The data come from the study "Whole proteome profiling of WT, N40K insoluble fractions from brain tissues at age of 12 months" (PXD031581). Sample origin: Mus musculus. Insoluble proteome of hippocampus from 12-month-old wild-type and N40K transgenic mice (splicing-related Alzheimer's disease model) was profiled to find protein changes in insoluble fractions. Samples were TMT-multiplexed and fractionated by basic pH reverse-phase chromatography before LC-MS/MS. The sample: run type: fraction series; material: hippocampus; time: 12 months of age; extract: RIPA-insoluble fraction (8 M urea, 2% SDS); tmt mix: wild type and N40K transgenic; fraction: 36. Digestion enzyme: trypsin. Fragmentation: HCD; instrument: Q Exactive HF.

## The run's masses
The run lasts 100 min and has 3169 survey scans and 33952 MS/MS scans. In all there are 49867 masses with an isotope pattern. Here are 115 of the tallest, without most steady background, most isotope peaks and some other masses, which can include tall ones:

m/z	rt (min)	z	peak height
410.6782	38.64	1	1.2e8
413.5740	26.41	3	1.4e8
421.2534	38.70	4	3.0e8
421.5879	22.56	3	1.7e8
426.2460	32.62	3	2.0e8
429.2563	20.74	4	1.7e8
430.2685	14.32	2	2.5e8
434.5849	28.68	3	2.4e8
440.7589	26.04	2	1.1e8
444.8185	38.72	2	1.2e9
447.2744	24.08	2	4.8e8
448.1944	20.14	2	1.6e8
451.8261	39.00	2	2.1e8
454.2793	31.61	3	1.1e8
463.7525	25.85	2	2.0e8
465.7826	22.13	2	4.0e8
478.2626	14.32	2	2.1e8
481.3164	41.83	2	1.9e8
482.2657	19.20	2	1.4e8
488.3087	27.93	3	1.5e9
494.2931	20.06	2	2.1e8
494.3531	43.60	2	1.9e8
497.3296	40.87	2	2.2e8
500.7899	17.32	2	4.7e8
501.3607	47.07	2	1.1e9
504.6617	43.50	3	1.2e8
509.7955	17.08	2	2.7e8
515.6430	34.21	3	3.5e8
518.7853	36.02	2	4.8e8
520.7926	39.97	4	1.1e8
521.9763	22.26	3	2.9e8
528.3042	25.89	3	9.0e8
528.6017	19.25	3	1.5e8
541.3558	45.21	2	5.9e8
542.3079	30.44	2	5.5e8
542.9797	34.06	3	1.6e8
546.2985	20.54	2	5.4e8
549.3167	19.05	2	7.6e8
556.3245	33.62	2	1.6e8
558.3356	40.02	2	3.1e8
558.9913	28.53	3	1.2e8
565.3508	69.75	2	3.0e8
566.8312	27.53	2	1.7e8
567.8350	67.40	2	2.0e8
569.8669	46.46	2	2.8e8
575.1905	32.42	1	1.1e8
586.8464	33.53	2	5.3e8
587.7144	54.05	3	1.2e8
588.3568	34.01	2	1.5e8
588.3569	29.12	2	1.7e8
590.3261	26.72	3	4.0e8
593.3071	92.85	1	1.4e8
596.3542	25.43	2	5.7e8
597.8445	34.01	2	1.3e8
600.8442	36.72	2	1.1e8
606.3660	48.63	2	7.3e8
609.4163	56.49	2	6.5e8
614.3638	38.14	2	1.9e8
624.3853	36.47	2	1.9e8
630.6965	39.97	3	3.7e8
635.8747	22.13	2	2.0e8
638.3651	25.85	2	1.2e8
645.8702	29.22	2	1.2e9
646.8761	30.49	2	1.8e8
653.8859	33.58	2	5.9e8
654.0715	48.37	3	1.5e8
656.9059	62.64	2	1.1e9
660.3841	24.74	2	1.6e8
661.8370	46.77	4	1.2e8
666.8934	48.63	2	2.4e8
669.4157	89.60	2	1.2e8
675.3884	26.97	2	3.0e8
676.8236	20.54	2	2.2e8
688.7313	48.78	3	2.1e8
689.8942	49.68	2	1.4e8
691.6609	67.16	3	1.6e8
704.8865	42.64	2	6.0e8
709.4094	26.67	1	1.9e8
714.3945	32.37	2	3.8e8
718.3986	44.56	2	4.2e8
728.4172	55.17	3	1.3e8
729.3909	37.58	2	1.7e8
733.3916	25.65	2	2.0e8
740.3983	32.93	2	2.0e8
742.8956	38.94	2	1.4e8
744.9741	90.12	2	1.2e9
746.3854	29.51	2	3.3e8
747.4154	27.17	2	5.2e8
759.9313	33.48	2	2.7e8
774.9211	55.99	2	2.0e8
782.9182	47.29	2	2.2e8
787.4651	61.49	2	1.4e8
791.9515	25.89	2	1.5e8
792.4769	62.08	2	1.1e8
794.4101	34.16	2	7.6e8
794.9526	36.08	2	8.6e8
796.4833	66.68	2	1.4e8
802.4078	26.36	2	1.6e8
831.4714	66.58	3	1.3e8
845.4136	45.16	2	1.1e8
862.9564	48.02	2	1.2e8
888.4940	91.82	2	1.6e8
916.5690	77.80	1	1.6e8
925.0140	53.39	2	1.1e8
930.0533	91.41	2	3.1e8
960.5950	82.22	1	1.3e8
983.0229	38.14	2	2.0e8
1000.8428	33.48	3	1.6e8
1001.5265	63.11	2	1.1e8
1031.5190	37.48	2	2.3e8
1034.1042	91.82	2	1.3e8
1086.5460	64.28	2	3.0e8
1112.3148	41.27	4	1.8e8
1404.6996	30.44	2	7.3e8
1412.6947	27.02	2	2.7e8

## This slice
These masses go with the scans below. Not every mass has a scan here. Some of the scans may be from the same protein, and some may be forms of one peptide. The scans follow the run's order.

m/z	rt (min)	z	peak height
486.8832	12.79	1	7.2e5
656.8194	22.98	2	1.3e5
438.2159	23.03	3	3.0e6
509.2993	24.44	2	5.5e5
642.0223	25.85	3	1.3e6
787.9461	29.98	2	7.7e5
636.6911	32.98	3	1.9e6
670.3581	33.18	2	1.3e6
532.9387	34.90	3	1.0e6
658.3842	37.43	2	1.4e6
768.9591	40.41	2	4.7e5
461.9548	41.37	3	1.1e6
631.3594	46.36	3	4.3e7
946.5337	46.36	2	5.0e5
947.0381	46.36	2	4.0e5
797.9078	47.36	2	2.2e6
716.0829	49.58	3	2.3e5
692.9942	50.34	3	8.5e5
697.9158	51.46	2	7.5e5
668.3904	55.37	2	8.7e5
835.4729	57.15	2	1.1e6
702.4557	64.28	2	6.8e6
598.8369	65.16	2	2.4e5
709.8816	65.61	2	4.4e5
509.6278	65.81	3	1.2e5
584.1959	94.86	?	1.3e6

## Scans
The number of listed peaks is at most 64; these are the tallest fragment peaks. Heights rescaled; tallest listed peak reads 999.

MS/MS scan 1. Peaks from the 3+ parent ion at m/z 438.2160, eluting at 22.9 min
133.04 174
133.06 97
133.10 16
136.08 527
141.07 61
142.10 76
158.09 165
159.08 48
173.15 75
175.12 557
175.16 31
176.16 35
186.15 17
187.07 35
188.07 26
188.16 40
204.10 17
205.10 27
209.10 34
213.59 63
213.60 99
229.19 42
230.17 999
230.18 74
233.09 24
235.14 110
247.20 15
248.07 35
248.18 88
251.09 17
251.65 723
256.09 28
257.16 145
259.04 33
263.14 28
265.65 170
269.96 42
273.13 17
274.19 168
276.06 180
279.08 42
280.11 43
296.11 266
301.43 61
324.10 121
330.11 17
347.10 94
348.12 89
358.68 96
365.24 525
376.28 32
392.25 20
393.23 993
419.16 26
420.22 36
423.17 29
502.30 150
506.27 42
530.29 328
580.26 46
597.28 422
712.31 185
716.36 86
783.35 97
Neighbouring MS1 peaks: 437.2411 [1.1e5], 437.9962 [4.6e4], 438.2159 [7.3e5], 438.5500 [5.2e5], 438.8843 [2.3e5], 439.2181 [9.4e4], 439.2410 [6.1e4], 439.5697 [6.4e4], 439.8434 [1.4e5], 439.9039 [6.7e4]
Sequence: (tmt)-YHADC(cam)YVR (near certain)
Peaks accounted for: 133.04: imm(C(cam)), 136.08: imm(Y), 158.09: y(1)-NH3, 159.08: int(AD-CO), 175.12: y(1), 187.07: int(AD), 209.10: int(HA), 230.17: whole tag, 235.14: int(YV-CO), 248.07: int(DC(cam)-CO), 257.16: y(2)-NH3, 263.14: int(YV), 265.65: b(2) 2+, 274.19: y(2), 276.06: int(DC(cam)), 296.11: int(C(cam)Y-CO), 324.10: int(C(cam)Y), 347.10: int(ADC(cam)), 358.68: b(4) 2+, 365.24: a(1), 393.23: b(1), 420.22: y(3)-NH3, 423.17: int(C(cam)YV), 502.30: a(2), 530.29: b(2), 580.26: y(4)-NH3, 597.28: y(4), 712.31: y(5), 716.36: b(4), 783.35: y(6)

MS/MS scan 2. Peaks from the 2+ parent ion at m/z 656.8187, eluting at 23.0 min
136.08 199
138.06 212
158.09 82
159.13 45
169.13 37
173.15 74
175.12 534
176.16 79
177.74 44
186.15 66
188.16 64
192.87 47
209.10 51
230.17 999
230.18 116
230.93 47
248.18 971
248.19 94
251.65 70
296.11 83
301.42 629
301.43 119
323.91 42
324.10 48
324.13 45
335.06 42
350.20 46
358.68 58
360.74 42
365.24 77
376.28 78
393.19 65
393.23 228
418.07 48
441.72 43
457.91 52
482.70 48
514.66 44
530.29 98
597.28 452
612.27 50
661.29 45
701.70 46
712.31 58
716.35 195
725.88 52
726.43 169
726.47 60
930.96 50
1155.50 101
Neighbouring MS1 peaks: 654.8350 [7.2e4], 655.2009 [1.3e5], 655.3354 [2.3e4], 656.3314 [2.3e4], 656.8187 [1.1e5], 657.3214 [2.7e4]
Same neutral mass as scan 1, in a different charge state and at about the same time. The peaks in common include that scan's b(1), b(2), b(4), b(4) 2+, y(1), y(4) and y(5).
Sequence: (tmt)-YHADC(cam)YVR (near certain)
Peaks accounted for: 136.08: imm(Y), 158.09: y(1)-NH3, 175.12: y(1), 230.17: whole tag, 324.13: int(HAD), 358.68: b(4) 2+, 365.24: a(1), 393.23: b(1), 530.29: b(2), 597.28: y(4), 712.31: y(5), 716.35: b(4)

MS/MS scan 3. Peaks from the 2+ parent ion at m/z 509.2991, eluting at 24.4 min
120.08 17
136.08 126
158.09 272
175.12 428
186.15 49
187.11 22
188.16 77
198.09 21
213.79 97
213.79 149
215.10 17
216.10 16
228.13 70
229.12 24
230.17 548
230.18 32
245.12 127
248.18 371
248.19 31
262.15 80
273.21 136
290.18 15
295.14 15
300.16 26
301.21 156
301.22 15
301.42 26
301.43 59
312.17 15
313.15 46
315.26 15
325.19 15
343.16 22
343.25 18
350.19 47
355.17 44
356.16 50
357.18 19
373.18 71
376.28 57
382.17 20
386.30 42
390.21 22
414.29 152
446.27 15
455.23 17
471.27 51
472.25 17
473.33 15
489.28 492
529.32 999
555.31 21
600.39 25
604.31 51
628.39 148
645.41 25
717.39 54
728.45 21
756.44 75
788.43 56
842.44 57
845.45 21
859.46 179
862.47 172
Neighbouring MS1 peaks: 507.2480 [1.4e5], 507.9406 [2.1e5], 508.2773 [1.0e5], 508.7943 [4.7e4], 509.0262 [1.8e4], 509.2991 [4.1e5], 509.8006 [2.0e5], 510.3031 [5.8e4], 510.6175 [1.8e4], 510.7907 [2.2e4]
Sequence: (tmt)-ALDVQSR (near certain)
Peaks accounted for: 158.09: y(1)-NH3, 175.12: y(1), 187.11: int(DV-CO), 198.09: int(QS-H2O), 215.10: int(DV), 216.10: int(QS), 228.13: int(VQ), 229.12: int(LD), 230.17: whole tag, 245.12: y(2)-NH3, 262.15: y(2), 273.21: a(1), 301.21: b(1), 343.16: int(DVQ), 350.19: y(6)-H2O 2+, 373.18: y(3)-NH3, 386.30: a(2), 390.21: y(3), 414.29: b(2), 471.27: y(4)-H2O, 472.25: y(4)-NH3, 489.28: y(4), 529.32: b(3), 600.39: a(4), 604.31: y(5), 628.39: b(4), 717.39: y(6), 728.45: a(5), 756.44: b(5)

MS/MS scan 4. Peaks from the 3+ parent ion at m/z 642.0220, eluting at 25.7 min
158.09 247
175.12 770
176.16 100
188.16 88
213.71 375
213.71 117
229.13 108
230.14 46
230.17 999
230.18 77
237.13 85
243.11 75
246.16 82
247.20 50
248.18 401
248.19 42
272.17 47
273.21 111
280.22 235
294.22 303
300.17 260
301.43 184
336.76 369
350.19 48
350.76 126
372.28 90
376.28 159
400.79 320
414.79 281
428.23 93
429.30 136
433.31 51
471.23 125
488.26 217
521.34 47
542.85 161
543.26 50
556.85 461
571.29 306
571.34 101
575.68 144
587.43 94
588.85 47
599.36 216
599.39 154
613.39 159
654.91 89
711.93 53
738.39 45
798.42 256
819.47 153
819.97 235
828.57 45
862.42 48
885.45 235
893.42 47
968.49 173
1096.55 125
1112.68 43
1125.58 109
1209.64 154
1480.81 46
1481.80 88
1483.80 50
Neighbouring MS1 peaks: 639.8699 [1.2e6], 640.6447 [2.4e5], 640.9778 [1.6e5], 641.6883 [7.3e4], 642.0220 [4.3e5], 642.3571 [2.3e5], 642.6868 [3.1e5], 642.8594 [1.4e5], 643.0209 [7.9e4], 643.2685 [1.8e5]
Sequence: (tmt)-K(tmt)IQM(ox)SNLM(ox)NQAR (near certain)
Peaks accounted for: 158.09: y(1)-NH3, 175.12: y(1), 229.13: y(2)-NH3, 230.17: whole tag, 246.16: y(2), 294.22: b(1) 2+, 350.76: b(2) 2+, 414.79: b(3) 2+, 471.23: y(4)-NH3, 488.26: y(4), 571.29: y(5)-CH4SO, 587.43: b(1), 588.85: b(6) 2+, 798.42: y(7)-CH4SO, 828.57: b(3), 862.42: y(7), 885.45: y(8)-CH4SO, 1112.68: b(6)-CH4SO

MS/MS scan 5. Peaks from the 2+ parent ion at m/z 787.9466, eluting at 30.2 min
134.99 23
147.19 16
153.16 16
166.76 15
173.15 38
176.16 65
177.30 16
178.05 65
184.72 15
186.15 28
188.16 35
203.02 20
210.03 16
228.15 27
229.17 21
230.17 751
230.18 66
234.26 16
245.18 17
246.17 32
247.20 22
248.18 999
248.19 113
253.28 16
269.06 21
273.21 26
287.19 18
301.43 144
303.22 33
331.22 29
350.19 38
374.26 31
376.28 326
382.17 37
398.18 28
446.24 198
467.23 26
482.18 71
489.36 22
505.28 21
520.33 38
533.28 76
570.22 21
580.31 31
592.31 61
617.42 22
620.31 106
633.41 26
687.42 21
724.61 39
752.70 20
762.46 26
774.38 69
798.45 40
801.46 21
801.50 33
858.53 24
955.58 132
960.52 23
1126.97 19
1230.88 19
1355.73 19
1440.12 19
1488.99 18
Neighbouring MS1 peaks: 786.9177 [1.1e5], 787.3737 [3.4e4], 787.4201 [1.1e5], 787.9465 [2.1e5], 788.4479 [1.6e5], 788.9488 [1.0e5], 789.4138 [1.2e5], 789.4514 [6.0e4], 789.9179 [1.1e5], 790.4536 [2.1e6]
Sequence: (tmt)-TDSSPGPSQIK(tmt) (near certain)
Peaks accounted for: 230.17: whole tag, 303.22: a(1), 331.22: b(1), 376.28: y(1), 446.24: b(2), 467.23: int(PGPSQ), 489.36: y(2), 505.28: a(3), 533.28: b(3), 580.31: int(PGPSQI), 592.31: a(4), 617.42: y(3), 620.31: b(4), 687.42: y(4)-NH3, 774.38: b(6), 801.50: y(5), 858.53: y(6), 955.58: y(7)

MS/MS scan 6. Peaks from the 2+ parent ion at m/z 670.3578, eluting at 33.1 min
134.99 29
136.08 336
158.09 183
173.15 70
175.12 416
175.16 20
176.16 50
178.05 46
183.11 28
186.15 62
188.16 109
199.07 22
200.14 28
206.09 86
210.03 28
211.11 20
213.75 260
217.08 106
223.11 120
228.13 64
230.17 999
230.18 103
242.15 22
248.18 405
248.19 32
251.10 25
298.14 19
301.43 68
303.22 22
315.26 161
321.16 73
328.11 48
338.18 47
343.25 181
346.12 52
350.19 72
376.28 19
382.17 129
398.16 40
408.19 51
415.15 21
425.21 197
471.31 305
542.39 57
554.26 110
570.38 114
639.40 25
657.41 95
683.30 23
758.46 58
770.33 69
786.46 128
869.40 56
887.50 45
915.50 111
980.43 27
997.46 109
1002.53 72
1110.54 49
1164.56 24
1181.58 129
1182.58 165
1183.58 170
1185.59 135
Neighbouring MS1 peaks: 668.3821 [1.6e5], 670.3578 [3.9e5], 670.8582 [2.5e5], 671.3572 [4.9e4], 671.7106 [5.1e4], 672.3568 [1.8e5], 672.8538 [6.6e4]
Sequence: (tmt)-IQVSEESYR (near certain)
Peaks accounted for: 136.08: imm(Y), 158.09: y(1)-NH3, 175.12: y(1), 199.07: int(SE-H2O), 200.14: int(QV-CO), 217.08: int(SE), 223.11: int(SY-CO), 228.13: int(QV), 230.17: whole tag, 251.10: int(SY), 315.26: a(1), 321.16: y(2)-NH3, 328.11: int(SEE-H2O), 338.18: y(2), 343.25: b(1), 346.12: int(SEE), 408.19: y(3)-NH3, 425.21: y(3), 471.31: b(2), 542.39: a(3), 554.26: y(4), 570.38: b(3), 639.40: b(4)-H2O, 657.41: b(4), 683.30: y(5), 758.46: a(5), 770.33: y(6), 786.46: b(5), 869.40: y(7), 887.50: a(6), 915.50: b(6), 980.43: y(8)-NH3, 997.46: y(8), 1002.53: b(7)

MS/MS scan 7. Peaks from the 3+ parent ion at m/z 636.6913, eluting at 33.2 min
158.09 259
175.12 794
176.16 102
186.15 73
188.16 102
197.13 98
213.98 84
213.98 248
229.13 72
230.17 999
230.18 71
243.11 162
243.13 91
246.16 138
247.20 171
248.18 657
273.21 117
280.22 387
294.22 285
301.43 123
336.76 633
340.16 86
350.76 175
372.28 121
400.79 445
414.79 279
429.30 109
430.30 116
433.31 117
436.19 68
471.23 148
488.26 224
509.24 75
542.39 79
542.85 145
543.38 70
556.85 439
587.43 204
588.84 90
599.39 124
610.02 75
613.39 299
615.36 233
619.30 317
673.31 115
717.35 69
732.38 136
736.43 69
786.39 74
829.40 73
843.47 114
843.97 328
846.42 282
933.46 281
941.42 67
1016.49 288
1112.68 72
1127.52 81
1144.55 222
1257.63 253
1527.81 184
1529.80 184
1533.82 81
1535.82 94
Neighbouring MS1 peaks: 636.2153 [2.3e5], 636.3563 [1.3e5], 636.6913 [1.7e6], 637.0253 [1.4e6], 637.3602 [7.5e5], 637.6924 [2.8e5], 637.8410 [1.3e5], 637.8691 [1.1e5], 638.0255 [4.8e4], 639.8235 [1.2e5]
Against scan 4, this peptide measures about 15.99 Da lighter. Shared peaks include that scan's b(1), b(1) 2+, b(2) 2+, b(3) 2+, b(6) 2+, y(1), y(2) and y(4). Moved by the same mass: scan 4's y(7) to 846.42.
Sequence: (tmt)-K(tmt)IQM(ox)SNLMNQAR (near certain)
Peaks accounted for: 158.09: y(1)-NH3, 175.12: y(1), 229.13: y(2)-NH3, 230.17: whole tag, 246.16: y(2), 294.22: b(1) 2+, 350.76: b(2) 2+, 414.79: b(3) 2+, 471.23: y(4)-NH3, 488.26: y(4), 587.43: b(1), 588.84: b(6) 2+, 615.36: parent-CH4SO 3+, 619.30: y(5), 732.38: y(6), 829.40: y(7)-NH3, 846.42: y(7), 933.46: y(8), 1016.49: y(9)-CH4SO, 1112.68: b(6)-CH4SO, 1144.55: y(10)-CH4SO, 1257.63: y(11)-CH4SO

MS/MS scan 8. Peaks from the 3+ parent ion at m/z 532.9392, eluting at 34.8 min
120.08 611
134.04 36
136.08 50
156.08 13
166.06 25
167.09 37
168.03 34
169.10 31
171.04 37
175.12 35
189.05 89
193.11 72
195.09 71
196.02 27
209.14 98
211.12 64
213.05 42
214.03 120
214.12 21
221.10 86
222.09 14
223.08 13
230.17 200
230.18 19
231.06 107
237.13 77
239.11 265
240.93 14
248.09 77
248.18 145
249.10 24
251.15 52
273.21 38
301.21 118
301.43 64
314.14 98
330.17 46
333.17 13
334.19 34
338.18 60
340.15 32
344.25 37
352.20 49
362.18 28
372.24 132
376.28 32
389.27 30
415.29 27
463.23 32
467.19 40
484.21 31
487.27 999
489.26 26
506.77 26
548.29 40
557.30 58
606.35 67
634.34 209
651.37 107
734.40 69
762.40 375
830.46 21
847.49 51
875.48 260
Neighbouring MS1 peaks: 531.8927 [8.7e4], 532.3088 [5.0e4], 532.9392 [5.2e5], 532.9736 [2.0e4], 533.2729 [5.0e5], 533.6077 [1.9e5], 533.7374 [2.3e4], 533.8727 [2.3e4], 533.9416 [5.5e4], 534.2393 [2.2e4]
Sequence: (tmt)-AADFQLHTHVND (near certain)
Peaks accounted for: 120.08: imm(F), 134.04: y(1), 209.14: int(HV-CO), 211.12: int(HT-CO), 214.12: int(VN), 221.10: int(HT-H2O), 230.17: whole tag, 231.06: y(2)-NH3, 237.13: int(HV), 239.11: int(HT), 248.09: y(2), 251.15: int(LH), 273.21: a(1), 301.21: b(1), 334.19: int(LHT-H2O), 338.18: int(THV), 344.25: a(2), 352.20: int(LHT), 372.24: b(2), 467.19: y(4)-NH3, 484.21: y(4), 487.27: b(3), 489.26: int(LHTH), 506.77: b(7) 2+, 548.29: b(8)-H2O 2+, 557.30: b(8) 2+, 606.35: a(4), 634.34: b(4), 734.40: a(5), 762.40: b(5), 847.49: a(6), 875.48: b(6)

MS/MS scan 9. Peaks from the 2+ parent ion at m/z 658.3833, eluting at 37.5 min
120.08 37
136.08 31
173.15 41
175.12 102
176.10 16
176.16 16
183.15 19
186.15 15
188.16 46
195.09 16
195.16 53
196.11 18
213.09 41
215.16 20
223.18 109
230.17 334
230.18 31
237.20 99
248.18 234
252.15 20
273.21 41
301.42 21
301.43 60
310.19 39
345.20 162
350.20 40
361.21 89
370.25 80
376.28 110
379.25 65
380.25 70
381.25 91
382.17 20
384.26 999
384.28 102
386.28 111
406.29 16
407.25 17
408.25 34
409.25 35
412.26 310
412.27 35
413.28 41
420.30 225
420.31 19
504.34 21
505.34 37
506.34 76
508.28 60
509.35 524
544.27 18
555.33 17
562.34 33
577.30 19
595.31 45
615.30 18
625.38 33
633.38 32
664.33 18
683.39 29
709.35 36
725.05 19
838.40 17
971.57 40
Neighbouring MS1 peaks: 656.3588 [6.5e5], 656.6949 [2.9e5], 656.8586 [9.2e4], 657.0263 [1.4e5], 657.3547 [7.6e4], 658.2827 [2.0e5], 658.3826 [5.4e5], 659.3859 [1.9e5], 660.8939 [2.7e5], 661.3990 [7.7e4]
Sequence: (tmt)-DPLQAADK(tmt) (very likely)
Peaks accounted for: 230.17: whole tag, 345.20: b(1), 376.28: y(1), 555.33: b(3), 562.34: y(3), 633.38: y(4), 683.39: b(4), 971.57: y(7)

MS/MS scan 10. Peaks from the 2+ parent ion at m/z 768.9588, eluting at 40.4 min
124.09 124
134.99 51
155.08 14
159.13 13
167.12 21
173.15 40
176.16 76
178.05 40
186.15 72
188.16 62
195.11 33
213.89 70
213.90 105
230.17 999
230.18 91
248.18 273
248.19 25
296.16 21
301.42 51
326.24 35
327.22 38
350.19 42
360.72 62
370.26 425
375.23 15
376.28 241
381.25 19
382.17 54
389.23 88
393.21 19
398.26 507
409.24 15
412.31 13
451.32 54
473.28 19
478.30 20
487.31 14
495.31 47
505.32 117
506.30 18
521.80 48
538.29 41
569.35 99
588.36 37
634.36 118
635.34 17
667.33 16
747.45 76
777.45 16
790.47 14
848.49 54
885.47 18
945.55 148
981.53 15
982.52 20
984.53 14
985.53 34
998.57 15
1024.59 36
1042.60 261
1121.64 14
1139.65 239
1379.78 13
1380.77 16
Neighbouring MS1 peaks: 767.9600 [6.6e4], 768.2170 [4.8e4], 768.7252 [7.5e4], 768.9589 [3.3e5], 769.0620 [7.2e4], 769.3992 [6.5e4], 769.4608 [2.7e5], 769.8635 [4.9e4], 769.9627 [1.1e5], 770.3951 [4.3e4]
Sequence: (tmt)-PAPPPTIEEK(tmt) (near certain)
Peaks accounted for: 167.12: int(PP-CO), 195.11: int(PP), 230.17: whole tag, 296.16: int(PPT), 327.22: b(1), 370.26: a(2), 376.28: y(1), 393.21: int(PPPT), 398.26: b(2), 409.24: int(PPTI), 473.28: y(6) 2+, 487.31: y(2)-H2O, 495.31: b(3), 505.32: y(2), 506.30: int(PPPTI), 521.80: y(7) 2+, 538.29: int(PPTIE), 634.36: y(3), 635.34: int(PPPTIE), 667.33: int(PPTIEE), 747.45: y(4), 790.47: b(6), 848.49: y(5), 945.55: y(6), 1024.59: y(7)-H2O, 1042.60: y(7), 1121.64: y(8)-H2O, 1139.65: y(8)

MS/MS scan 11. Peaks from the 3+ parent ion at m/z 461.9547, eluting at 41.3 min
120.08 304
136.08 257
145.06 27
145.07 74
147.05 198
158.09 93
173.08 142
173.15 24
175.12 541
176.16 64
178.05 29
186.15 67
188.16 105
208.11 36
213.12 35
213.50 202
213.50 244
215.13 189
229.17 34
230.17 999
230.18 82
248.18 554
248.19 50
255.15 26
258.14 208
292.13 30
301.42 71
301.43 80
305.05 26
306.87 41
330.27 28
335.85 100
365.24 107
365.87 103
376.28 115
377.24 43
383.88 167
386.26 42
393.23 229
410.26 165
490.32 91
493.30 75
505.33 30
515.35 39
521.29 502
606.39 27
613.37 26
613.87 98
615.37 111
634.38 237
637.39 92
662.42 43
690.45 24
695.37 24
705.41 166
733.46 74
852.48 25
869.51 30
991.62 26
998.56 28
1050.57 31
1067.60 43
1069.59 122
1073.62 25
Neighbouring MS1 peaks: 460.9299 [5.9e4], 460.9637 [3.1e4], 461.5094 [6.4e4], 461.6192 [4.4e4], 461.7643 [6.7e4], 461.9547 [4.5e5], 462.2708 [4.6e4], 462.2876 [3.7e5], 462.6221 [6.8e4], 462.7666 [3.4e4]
Sequence: (tmt)-YQLAFK(tmt)R (near certain)
Peaks accounted for: 120.08: imm(F), 136.08: imm(Y), 158.09: y(1)-NH3, 175.12: y(1), 230.17: whole tag, 365.24: a(1), 393.23: b(1), 493.30: a(2), 515.35: y(2)-NH3, 521.29: b(2), 606.39: a(3), 634.38: b(3), 662.42: y(3)-NH3, 705.41: b(4), 733.46: y(4)-NH3, 852.48: b(5), 991.62: y(6)

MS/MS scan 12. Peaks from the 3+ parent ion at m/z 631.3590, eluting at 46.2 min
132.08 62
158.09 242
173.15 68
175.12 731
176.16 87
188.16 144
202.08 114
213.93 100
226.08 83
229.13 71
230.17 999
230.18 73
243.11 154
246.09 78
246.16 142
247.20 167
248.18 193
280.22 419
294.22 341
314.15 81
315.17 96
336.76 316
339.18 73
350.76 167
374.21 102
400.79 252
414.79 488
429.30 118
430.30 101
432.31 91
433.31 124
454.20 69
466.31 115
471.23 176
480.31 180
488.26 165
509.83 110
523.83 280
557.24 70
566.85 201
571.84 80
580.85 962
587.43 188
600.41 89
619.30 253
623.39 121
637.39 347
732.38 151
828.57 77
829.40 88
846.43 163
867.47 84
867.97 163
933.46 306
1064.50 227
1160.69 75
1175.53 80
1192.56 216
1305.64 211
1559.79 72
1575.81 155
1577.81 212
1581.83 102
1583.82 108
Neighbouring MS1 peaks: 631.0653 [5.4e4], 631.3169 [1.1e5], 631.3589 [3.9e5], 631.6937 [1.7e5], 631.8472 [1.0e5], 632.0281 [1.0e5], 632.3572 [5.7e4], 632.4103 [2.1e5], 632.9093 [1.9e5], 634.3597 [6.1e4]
Compared with scan 7, the neutral mass is about 16.00 Da lighter. Recurring here: that scan's b(3) 2+, y(1), y(2), y(4), y(5), y(6), y(7) and y(8). Shifted by that mass, divided by the ion's charge: that scan's b(6) 2+ to 580.85.
Sequence: (tmt)-K(tmt)IQMSNLMNQAR (near certain)
Peaks accounted for: 158.09: y(1)-NH3, 175.12: y(1), 202.08: int(SN), 229.13: y(2)-NH3, 230.17: whole tag, 243.11: int(NQ), 246.09: int(MN), 246.16: y(2), 294.22: b(1) 2+, 314.15: int(NQA), 315.17: int(SNL), 350.76: b(2) 2+, 374.21: y(3), 414.79: b(3) 2+, 471.23: y(4)-NH3, 480.31: b(4) 2+, 488.26: y(4), 523.83: b(5) 2+, 571.84: b(6)-H2O 2+, 580.85: b(6) 2+, 587.43: b(1), 619.30: y(5), 637.39: b(7) 2+, 732.38: y(6), 828.57: b(3), 829.40: y(7)-NH3, 846.43: y(7), 933.46: y(8), 1064.50: y(9), 1160.69: b(6), 1175.53: y(10)-NH3, 1192.56: y(10), 1305.64: y(11)

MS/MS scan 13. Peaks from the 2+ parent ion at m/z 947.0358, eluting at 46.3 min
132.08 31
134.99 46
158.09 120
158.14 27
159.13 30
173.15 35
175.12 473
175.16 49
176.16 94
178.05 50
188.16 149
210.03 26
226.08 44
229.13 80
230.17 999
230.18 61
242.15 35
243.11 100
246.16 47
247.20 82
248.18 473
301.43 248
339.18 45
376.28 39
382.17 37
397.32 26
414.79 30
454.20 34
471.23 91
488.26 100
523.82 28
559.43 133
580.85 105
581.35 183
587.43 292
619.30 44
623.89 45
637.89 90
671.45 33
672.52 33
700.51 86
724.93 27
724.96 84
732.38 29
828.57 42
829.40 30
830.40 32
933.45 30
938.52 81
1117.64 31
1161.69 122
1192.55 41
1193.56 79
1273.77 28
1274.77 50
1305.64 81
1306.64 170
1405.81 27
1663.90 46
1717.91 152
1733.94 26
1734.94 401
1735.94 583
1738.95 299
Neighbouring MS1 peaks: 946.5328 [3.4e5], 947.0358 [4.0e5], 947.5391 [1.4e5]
Sequence: (tmt)-K(tmt)IQMSNLMNQAR as its M+1 isotope (near certain)
Peaks accounted for: 158.09: y(1)-NH3, 175.12: y(1), 229.13: y(2)-NH3, 230.17: whole tag, 246.16: y(2), 471.23: y(4)-NH3, 488.26: y(4), 559.43: a(1), 580.85: b(6) 2+, 581.35: b(6) 2+ M+1, 587.43: b(1), 619.30: y(5), 672.52: a(2), 700.51: b(2), 732.38: y(6), 828.57: b(3), 829.40: y(7)-NH3, 830.40: y(7)-NH3 M+1, 933.45: y(8), 1192.55: y(10), 1193.56: y(10) M+1, 1273.77: b(7), 1274.77: b(7) M+1, 1305.64: y(11), 1306.64: y(11) M+1

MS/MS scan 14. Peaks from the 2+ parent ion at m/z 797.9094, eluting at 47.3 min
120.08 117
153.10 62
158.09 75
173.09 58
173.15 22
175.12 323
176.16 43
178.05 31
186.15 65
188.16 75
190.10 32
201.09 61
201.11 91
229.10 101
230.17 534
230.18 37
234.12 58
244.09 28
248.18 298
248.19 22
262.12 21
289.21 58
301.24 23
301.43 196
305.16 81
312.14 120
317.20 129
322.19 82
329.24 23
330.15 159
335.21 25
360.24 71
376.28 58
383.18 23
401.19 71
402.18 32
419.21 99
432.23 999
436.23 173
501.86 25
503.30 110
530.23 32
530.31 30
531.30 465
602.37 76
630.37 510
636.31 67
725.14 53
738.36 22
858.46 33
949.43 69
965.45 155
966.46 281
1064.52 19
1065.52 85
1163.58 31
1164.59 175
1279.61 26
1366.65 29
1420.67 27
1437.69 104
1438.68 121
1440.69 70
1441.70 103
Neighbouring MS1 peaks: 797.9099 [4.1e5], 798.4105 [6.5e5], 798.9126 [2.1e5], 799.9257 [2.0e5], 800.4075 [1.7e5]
Sequence: (tmt)-SDVVPMTAENFR (near certain)
Peaks accounted for: 120.08: imm(F), 158.09: y(1)-NH3, 173.09: int(TA), 175.12: y(1), 201.09: int(AE), 201.11: int(PM-CO), 229.10: int(PM), 230.17: whole tag, 234.12: int(NF-CO), 244.09: int(EN), 262.12: int(NF), 289.21: a(1), 305.16: y(2)-NH3, 312.14: int(PMT-H2O), 317.20: b(1), 322.19: y(2), 330.15: int(PMT), 401.19: int(PMTA), 419.21: y(3)-NH3, 432.23: b(2), 436.23: y(3), 503.30: a(3), 530.23: int(PMTAE), 531.30: b(3), 602.37: a(4), 630.37: b(4), 636.31: y(5), 858.46: b(6), 965.45: y(8), 1064.52: y(9), 1163.58: y(10)

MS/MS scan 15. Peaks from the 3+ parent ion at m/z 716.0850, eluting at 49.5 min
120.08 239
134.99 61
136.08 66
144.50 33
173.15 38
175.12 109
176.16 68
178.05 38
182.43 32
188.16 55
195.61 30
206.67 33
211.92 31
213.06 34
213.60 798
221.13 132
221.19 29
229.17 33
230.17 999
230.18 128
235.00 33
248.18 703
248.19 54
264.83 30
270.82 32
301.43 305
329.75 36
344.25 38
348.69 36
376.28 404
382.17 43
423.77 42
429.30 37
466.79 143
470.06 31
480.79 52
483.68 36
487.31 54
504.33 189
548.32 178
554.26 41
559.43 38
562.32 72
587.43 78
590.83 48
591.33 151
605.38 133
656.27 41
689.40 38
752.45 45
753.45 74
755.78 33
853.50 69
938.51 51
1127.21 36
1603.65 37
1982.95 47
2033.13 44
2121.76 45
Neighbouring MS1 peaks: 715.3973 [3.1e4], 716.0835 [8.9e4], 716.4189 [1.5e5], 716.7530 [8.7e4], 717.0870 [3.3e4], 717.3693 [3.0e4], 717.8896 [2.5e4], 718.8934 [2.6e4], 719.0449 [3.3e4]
Sequence: (tmt)-K(tmt)VC(cam)NYGLTFTQK(tmt) (near certain)
Peaks accounted for: 120.08: imm(F), 136.08: imm(Y), 230.17: whole tag, 376.28: y(1), 423.77: b(3) 2+, 480.79: b(4) 2+, 487.31: y(2)-NH3, 504.33: y(2), 559.43: a(1), 562.32: b(5) 2+, 587.43: b(1), 590.83: b(6) 2+, 605.38: y(3), 752.45: y(4), 853.50: y(5)

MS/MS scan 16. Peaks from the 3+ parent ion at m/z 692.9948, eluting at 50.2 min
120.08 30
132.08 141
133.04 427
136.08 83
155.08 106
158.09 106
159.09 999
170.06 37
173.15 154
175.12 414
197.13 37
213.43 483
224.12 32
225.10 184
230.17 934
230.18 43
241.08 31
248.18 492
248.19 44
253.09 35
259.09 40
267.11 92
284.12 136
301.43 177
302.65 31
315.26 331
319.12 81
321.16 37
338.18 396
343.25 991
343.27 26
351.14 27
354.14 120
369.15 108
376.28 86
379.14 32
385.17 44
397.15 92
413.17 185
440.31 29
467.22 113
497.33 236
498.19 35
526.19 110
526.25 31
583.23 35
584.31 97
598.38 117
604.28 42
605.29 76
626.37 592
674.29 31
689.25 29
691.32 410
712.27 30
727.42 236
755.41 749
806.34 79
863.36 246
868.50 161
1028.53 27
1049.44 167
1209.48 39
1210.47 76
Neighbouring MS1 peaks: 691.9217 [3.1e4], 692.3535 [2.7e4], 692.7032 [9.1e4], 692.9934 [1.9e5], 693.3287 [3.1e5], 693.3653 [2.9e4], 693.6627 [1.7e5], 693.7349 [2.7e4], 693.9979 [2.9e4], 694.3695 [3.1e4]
Sequence: (tmt)-LPGEELC(cam)WGDSHEYR (near certain)
Peaks accounted for: 133.04: imm(C(cam)), 136.08: imm(Y), 155.08: int(PG), 158.09: y(1)-NH3, 159.09: imm(W), 175.12: y(1), 225.10: int(SH), 230.17: whole tag, 241.08: int(EE-H2O), 259.09: int(EE), 267.11: int(HE), 284.12: int(PGE), 302.65: y(4) 2+, 315.26: a(1), 321.16: y(2)-NH3, 338.18: y(2), 343.25: b(1), 354.14: int(SHE), 397.15: int(GDSH), 413.17: int(PGEE), 440.31: b(2), 467.22: y(3), 497.33: b(3), 526.25: int(PGEEL), 598.38: a(4), 604.28: y(4), 626.37: b(4), 674.29: y(5)-NH3, 691.32: y(5), 727.42: a(5), 755.41: b(5), 806.34: y(6), 863.36: y(7), 868.50: b(6), 1028.53: b(7), 1049.44: y(8), 1209.48: y(9)

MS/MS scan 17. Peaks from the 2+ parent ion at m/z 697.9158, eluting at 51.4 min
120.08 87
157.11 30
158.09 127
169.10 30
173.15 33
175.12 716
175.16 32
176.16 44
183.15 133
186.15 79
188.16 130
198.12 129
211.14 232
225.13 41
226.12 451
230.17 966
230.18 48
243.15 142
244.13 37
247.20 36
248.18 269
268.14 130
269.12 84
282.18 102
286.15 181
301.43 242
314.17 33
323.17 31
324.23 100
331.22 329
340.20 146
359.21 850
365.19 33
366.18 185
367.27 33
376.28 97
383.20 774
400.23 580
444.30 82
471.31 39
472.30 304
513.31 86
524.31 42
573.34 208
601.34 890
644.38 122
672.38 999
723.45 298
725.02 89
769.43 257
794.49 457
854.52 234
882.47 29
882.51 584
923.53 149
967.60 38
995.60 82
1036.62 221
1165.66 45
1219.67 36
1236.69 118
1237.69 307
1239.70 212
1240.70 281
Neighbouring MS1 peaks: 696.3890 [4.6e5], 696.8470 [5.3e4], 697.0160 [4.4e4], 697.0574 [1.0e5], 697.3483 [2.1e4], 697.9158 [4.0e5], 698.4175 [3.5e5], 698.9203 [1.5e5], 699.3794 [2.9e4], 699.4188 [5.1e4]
Sequence: (tmt)-ELEAPLIPQR (near certain)
Peaks accounted for: 157.11: y(1)-H2O, 158.09: y(1)-NH3, 169.10: int(AP), 175.12: y(1), 183.15: int(PL-CO), 198.12: int(PQ-CO), 211.14: int(PL), 226.12: int(PQ), 230.17: whole tag, 282.18: int(APL), 286.15: y(2)-NH3, 314.17: int(LEA), 324.23: int(PLI), 331.22: a(1), 359.21: b(1), 383.20: y(3)-NH3, 400.23: y(3), 444.30: a(2), 472.30: b(2), 513.31: y(4), 573.34: a(3), 601.34: b(3), 644.38: a(4), 672.38: b(4), 723.45: y(6), 769.43: b(5), 794.49: y(7), 854.52: a(6), 882.51: b(6), 923.53: y(8), 967.60: a(7), 995.60: b(7), 1036.62: y(9)

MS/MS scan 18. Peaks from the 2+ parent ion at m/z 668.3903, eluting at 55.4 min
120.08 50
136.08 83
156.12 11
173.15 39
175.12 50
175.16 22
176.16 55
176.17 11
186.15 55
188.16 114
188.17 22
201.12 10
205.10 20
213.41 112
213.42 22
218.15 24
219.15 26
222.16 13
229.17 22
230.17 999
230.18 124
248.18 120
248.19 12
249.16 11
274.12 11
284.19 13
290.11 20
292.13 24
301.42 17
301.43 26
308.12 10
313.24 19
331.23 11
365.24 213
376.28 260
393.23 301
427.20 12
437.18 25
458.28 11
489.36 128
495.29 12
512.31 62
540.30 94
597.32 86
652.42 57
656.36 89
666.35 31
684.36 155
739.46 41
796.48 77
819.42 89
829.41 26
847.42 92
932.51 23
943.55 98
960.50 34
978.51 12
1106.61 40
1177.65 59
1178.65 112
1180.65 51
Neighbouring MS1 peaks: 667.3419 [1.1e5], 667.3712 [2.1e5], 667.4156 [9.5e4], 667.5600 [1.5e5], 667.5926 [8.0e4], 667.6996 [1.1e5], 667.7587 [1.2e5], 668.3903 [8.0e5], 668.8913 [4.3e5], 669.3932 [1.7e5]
Sequence: (tmt)-YFGSYLK(tmt) (near certain)
Peaks accounted for: 120.08: imm(F), 136.08: imm(Y), 205.10: int(FG), 230.17: whole tag, 274.12: int(FGS-H2O), 290.11: int(GSY-H2O), 292.13: int(FGS), 308.12: int(GSY), 365.24: a(1), 376.28: y(1), 393.23: b(1), 489.36: y(2), 512.31: a(2), 540.30: b(2), 597.32: b(3), 652.42: y(3), 656.36: a(4), 666.35: b(4)-H2O, 684.36: b(4), 739.46: y(4), 796.48: y(5), 819.42: a(5), 829.41: b(5)-H2O, 847.42: b(5), 932.51: a(6), 943.55: y(6), 960.50: b(6)

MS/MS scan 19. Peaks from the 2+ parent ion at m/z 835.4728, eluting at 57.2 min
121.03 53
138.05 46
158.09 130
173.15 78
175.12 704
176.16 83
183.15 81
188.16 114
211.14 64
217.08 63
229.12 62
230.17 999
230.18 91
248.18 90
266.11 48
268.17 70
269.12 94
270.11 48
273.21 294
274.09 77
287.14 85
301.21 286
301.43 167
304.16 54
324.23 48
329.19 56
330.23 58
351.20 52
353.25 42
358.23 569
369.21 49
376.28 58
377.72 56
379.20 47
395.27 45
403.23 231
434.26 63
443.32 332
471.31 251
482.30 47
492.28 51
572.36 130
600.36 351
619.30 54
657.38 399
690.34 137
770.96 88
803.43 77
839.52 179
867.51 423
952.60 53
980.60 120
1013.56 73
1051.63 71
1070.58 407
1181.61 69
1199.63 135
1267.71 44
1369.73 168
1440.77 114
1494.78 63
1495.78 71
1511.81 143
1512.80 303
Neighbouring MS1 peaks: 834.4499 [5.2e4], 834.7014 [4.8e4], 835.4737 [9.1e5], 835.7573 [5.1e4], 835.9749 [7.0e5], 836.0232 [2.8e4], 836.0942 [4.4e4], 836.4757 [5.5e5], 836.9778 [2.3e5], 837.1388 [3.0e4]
Sequence: (tmt)-AGIEGPLLASEVER (near certain)
Peaks accounted for: 158.09: y(1)-NH3, 175.12: y(1), 183.15: int(PL-CO), 211.14: int(PL), 217.08: int(SE), 229.12: int(EV), 230.17: whole tag, 268.17: int(GPL), 273.21: a(1), 287.14: y(2)-NH3, 301.21: b(1), 304.16: y(2), 324.23: int(PLL), 330.23: a(2), 358.23: b(2), 395.27: int(PLLA), 403.23: y(3), 443.32: a(3), 471.31: b(3), 482.30: int(PLLAS), 572.36: a(4), 600.36: b(4), 619.30: y(5), 657.38: b(5), 690.34: y(6), 803.43: y(7), 839.52: a(7), 867.51: b(7), 952.60: a(8), 980.60: b(8), 1013.56: y(9), 1051.63: b(9), 1070.58: y(10), 1181.61: y(11)-H2O, 1199.63: y(11), 1267.71: b(11), 1369.73: y(13)

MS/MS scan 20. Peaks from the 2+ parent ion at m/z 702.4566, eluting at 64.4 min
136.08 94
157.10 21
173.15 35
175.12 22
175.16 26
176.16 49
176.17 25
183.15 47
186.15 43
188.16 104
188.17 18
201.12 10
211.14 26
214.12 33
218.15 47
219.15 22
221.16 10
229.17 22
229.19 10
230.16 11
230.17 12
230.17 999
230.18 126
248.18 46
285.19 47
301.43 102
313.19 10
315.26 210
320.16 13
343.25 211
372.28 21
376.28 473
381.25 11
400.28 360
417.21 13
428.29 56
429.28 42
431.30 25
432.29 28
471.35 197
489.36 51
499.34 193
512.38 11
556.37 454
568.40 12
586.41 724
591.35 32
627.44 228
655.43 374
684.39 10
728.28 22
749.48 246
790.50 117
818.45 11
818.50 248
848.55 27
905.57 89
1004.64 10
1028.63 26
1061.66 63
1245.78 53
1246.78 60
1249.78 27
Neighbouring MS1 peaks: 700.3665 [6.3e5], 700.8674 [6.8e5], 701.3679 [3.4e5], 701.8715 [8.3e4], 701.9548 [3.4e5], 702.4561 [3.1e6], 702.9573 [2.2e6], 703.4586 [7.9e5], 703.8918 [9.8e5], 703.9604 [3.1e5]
Sequence: (tmt)-LGVGVYPIK(tmt) (near certain)
Peaks accounted for: 136.08: imm(Y), 157.10: int(GV), 183.15: int(PI-CO), 211.14: int(PI), 214.12: int(GVG), 230.17: whole tag, 313.19: int(GVGV), 315.26: a(1), 320.16: int(GVY), 343.25: b(1), 372.28: a(2), 376.28: y(1), 400.28: b(2), 417.21: int(GVYP), 471.35: a(3), 489.36: y(2), 499.34: b(3), 556.37: b(4), 568.40: y(3)-H2O, 586.41: y(3), 627.44: a(5), 655.43: b(5), 749.48: y(4), 790.50: a(6), 818.50: b(6), 848.55: y(5), 905.57: y(6), 1004.64: y(7), 1028.63: b(8), 1061.66: y(8)

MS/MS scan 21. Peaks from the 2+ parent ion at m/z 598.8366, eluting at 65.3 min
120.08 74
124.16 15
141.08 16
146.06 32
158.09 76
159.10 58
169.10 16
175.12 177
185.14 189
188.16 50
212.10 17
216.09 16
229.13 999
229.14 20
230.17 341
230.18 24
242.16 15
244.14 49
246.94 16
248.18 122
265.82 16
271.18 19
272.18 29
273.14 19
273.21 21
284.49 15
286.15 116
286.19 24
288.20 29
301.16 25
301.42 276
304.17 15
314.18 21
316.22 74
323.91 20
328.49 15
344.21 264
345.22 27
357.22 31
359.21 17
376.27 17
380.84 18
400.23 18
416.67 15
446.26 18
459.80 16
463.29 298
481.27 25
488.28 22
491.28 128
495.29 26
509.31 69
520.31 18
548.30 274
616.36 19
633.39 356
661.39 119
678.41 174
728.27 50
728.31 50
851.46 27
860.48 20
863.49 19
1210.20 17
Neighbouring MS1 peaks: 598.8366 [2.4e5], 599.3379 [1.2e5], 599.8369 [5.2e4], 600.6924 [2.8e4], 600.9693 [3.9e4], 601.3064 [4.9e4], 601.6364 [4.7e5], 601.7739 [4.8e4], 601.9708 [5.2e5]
Sequence: no confident match

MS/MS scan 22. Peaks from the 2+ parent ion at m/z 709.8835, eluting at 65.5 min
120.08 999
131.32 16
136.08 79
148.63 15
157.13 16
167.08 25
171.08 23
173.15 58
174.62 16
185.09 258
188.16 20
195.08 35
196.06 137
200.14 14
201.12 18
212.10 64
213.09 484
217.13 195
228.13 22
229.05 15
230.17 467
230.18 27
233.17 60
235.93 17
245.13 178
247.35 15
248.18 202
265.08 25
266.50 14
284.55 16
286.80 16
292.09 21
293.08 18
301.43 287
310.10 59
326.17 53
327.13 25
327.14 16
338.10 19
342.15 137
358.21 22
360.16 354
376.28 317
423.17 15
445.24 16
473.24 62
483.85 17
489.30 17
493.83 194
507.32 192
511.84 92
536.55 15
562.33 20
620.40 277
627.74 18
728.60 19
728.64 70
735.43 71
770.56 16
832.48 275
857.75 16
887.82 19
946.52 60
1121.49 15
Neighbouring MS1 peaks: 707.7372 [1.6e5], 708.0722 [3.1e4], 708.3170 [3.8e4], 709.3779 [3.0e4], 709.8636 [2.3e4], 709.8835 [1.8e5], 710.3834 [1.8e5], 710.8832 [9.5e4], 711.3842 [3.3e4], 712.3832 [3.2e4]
Sequence: DPFLNPDLMK(tmt) (near certain)
Peaks accounted for: 120.08: imm(F), 185.09: a(2), 195.08: b(2)-H2O, 200.14: int(LN-CO), 212.10: int(NP), 213.09: b(2), 217.13: int(PF-CO), 228.13: int(LN), 230.17: whole tag, 245.13: int(PF), 326.17: int(PDL), 327.13: int(NPD), 342.15: b(3)-H2O, 358.21: int(PFL), 360.16: b(3), 376.28: y(1), 445.24: a(4), 473.24: b(4), 489.30: y(2)-H2O, 507.32: y(2), 620.40: y(3), 735.43: y(4), 832.48: y(5), 946.52: y(6)

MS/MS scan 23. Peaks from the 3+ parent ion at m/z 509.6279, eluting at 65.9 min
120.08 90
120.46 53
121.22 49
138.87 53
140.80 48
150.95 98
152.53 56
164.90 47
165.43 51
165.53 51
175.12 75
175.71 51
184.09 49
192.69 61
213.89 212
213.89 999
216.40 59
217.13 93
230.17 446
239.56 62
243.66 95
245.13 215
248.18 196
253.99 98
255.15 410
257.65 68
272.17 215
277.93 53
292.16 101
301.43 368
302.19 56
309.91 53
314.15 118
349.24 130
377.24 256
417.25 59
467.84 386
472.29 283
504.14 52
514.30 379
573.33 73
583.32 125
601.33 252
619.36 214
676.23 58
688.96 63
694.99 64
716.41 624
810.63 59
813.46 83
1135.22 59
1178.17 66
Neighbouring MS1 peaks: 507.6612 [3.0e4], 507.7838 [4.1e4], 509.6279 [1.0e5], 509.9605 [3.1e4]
Sequence: (tmt)-FHSLPPFSIPR (near certain)
Peaks accounted for: 120.08: imm(F), 175.12: y(1), 217.13: int(PF-CO), 230.17: whole tag, 245.13: int(PF), 255.15: y(2)-NH3, 257.65: b(2) 2+, 272.17: y(2), 292.16: b(3)-H2O 2+, 349.24: a(1), 377.24: b(1), 472.29: y(4), 514.30: b(2), 573.33: a(3), 583.32: b(3)-H2O, 601.33: b(3), 619.36: y(5), 716.41: y(6), 813.46: y(7)

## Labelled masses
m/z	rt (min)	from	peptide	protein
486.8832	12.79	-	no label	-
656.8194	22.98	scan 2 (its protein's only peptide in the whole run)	(tmt)-YHADC(cam)YVR	Agpat4 (rests on one peptide)
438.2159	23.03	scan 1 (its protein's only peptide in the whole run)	(tmt)-YHADC(cam)YVR	Agpat4 (rests on one peptide)
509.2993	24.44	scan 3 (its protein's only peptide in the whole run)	(tmt)-ALDVQSR	Ccp110 (rests on one peptide)
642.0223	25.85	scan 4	(tmt)-K(tmt)IQM(ox)SNLM(ox)NQAR	Atp6v1e1
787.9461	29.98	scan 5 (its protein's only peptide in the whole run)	(tmt)-TDSSPGPSQIK(tmt)	Reck (rests on one peptide)
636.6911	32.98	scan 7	(tmt)-K(tmt)IQM(ox)SNLMNQAR	Atp6v1e1
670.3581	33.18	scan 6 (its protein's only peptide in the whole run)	(tmt)-IQVSEESYR	Adcy9 (rests on one peptide)
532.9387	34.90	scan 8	(tmt)-AADFQLHTHVND	Vdac3
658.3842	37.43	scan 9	(tmt)-DPLQAADK(tmt)	Adgrl2
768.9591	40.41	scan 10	(tmt)-PAPPPTIEEK(tmt)	Son
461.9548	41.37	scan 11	(tmt)-YQLAFK(tmt)R	Gng13
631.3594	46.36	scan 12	(tmt)-K(tmt)IQMSNLMNQAR	Atp6v1e1
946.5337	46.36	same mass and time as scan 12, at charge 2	(tmt)-K(tmt)IQMSNLMNQAR	Atp6v1e1
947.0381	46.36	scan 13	(tmt)-K(tmt)IQMSNLMNQAR as its M+1 isotope	Atp6v1e1
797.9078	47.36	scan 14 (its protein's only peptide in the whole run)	(tmt)-SDVVPMTAENFR	Ppie (rests on one peptide)
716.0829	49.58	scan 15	(tmt)-K(tmt)VC(cam)NYGLTFTQK(tmt)	Vdac3
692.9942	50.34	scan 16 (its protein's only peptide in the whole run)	(tmt)-LPGEELC(cam)WGDSHEYR	Adamtsl5 (rests on one peptide)
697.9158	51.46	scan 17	(tmt)-ELEAPLIPQR	Adgrl2
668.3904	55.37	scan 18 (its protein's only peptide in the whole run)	(tmt)-YFGSYLK(tmt)	Stk25 (rests on one peptide)
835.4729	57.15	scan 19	(tmt)-AGIEGPLLASEVER	Son
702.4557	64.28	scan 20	(tmt)-LGVGVYPIK(tmt)	Pitpnm2
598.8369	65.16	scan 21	no label	-
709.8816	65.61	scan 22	DPFLNPDLMK(tmt)	Gng13
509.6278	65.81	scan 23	(tmt)-FHSLPPFSIPR	Pitpnm2
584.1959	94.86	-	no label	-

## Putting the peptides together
- Scans 8 and 15: 2 peptides of Non-selective voltage-gated ion channel VDAC3 (Vdac3, Q60931). These scans cover residues 63-74 and 175-186 of its 283 residues.
- Scans 9 and 17: 2 peptides of Adhesion G protein-coupled receptor L2 (Adgrl2, Q8JZZ7). These scans cover residues 166-173 and 1350-1359 of its 1487 residues.
- Scans 10 and 19: 2 peptides of Protein SON (Son, Q9QX47). These scans cover residues 1775-1788 and 2101-2110 of its 2444 residues.
- Scans 11 and 22: 2 peptides of Guanine nucleotide-binding protein G(I)/G(S)/G(O) subunit gamma-13 (Gng13, Q9JMF3). These scans cover residues 18-24 and 45-54 of its 67 residues.
- Scans 20 and 23: 2 peptides of Membrane-associated phosphatidylinositol transfer protein 2 (Pitpnm2, Q6ZPQ6). These scans cover residues 763-773 and 1062-1070 of its 1335 residues.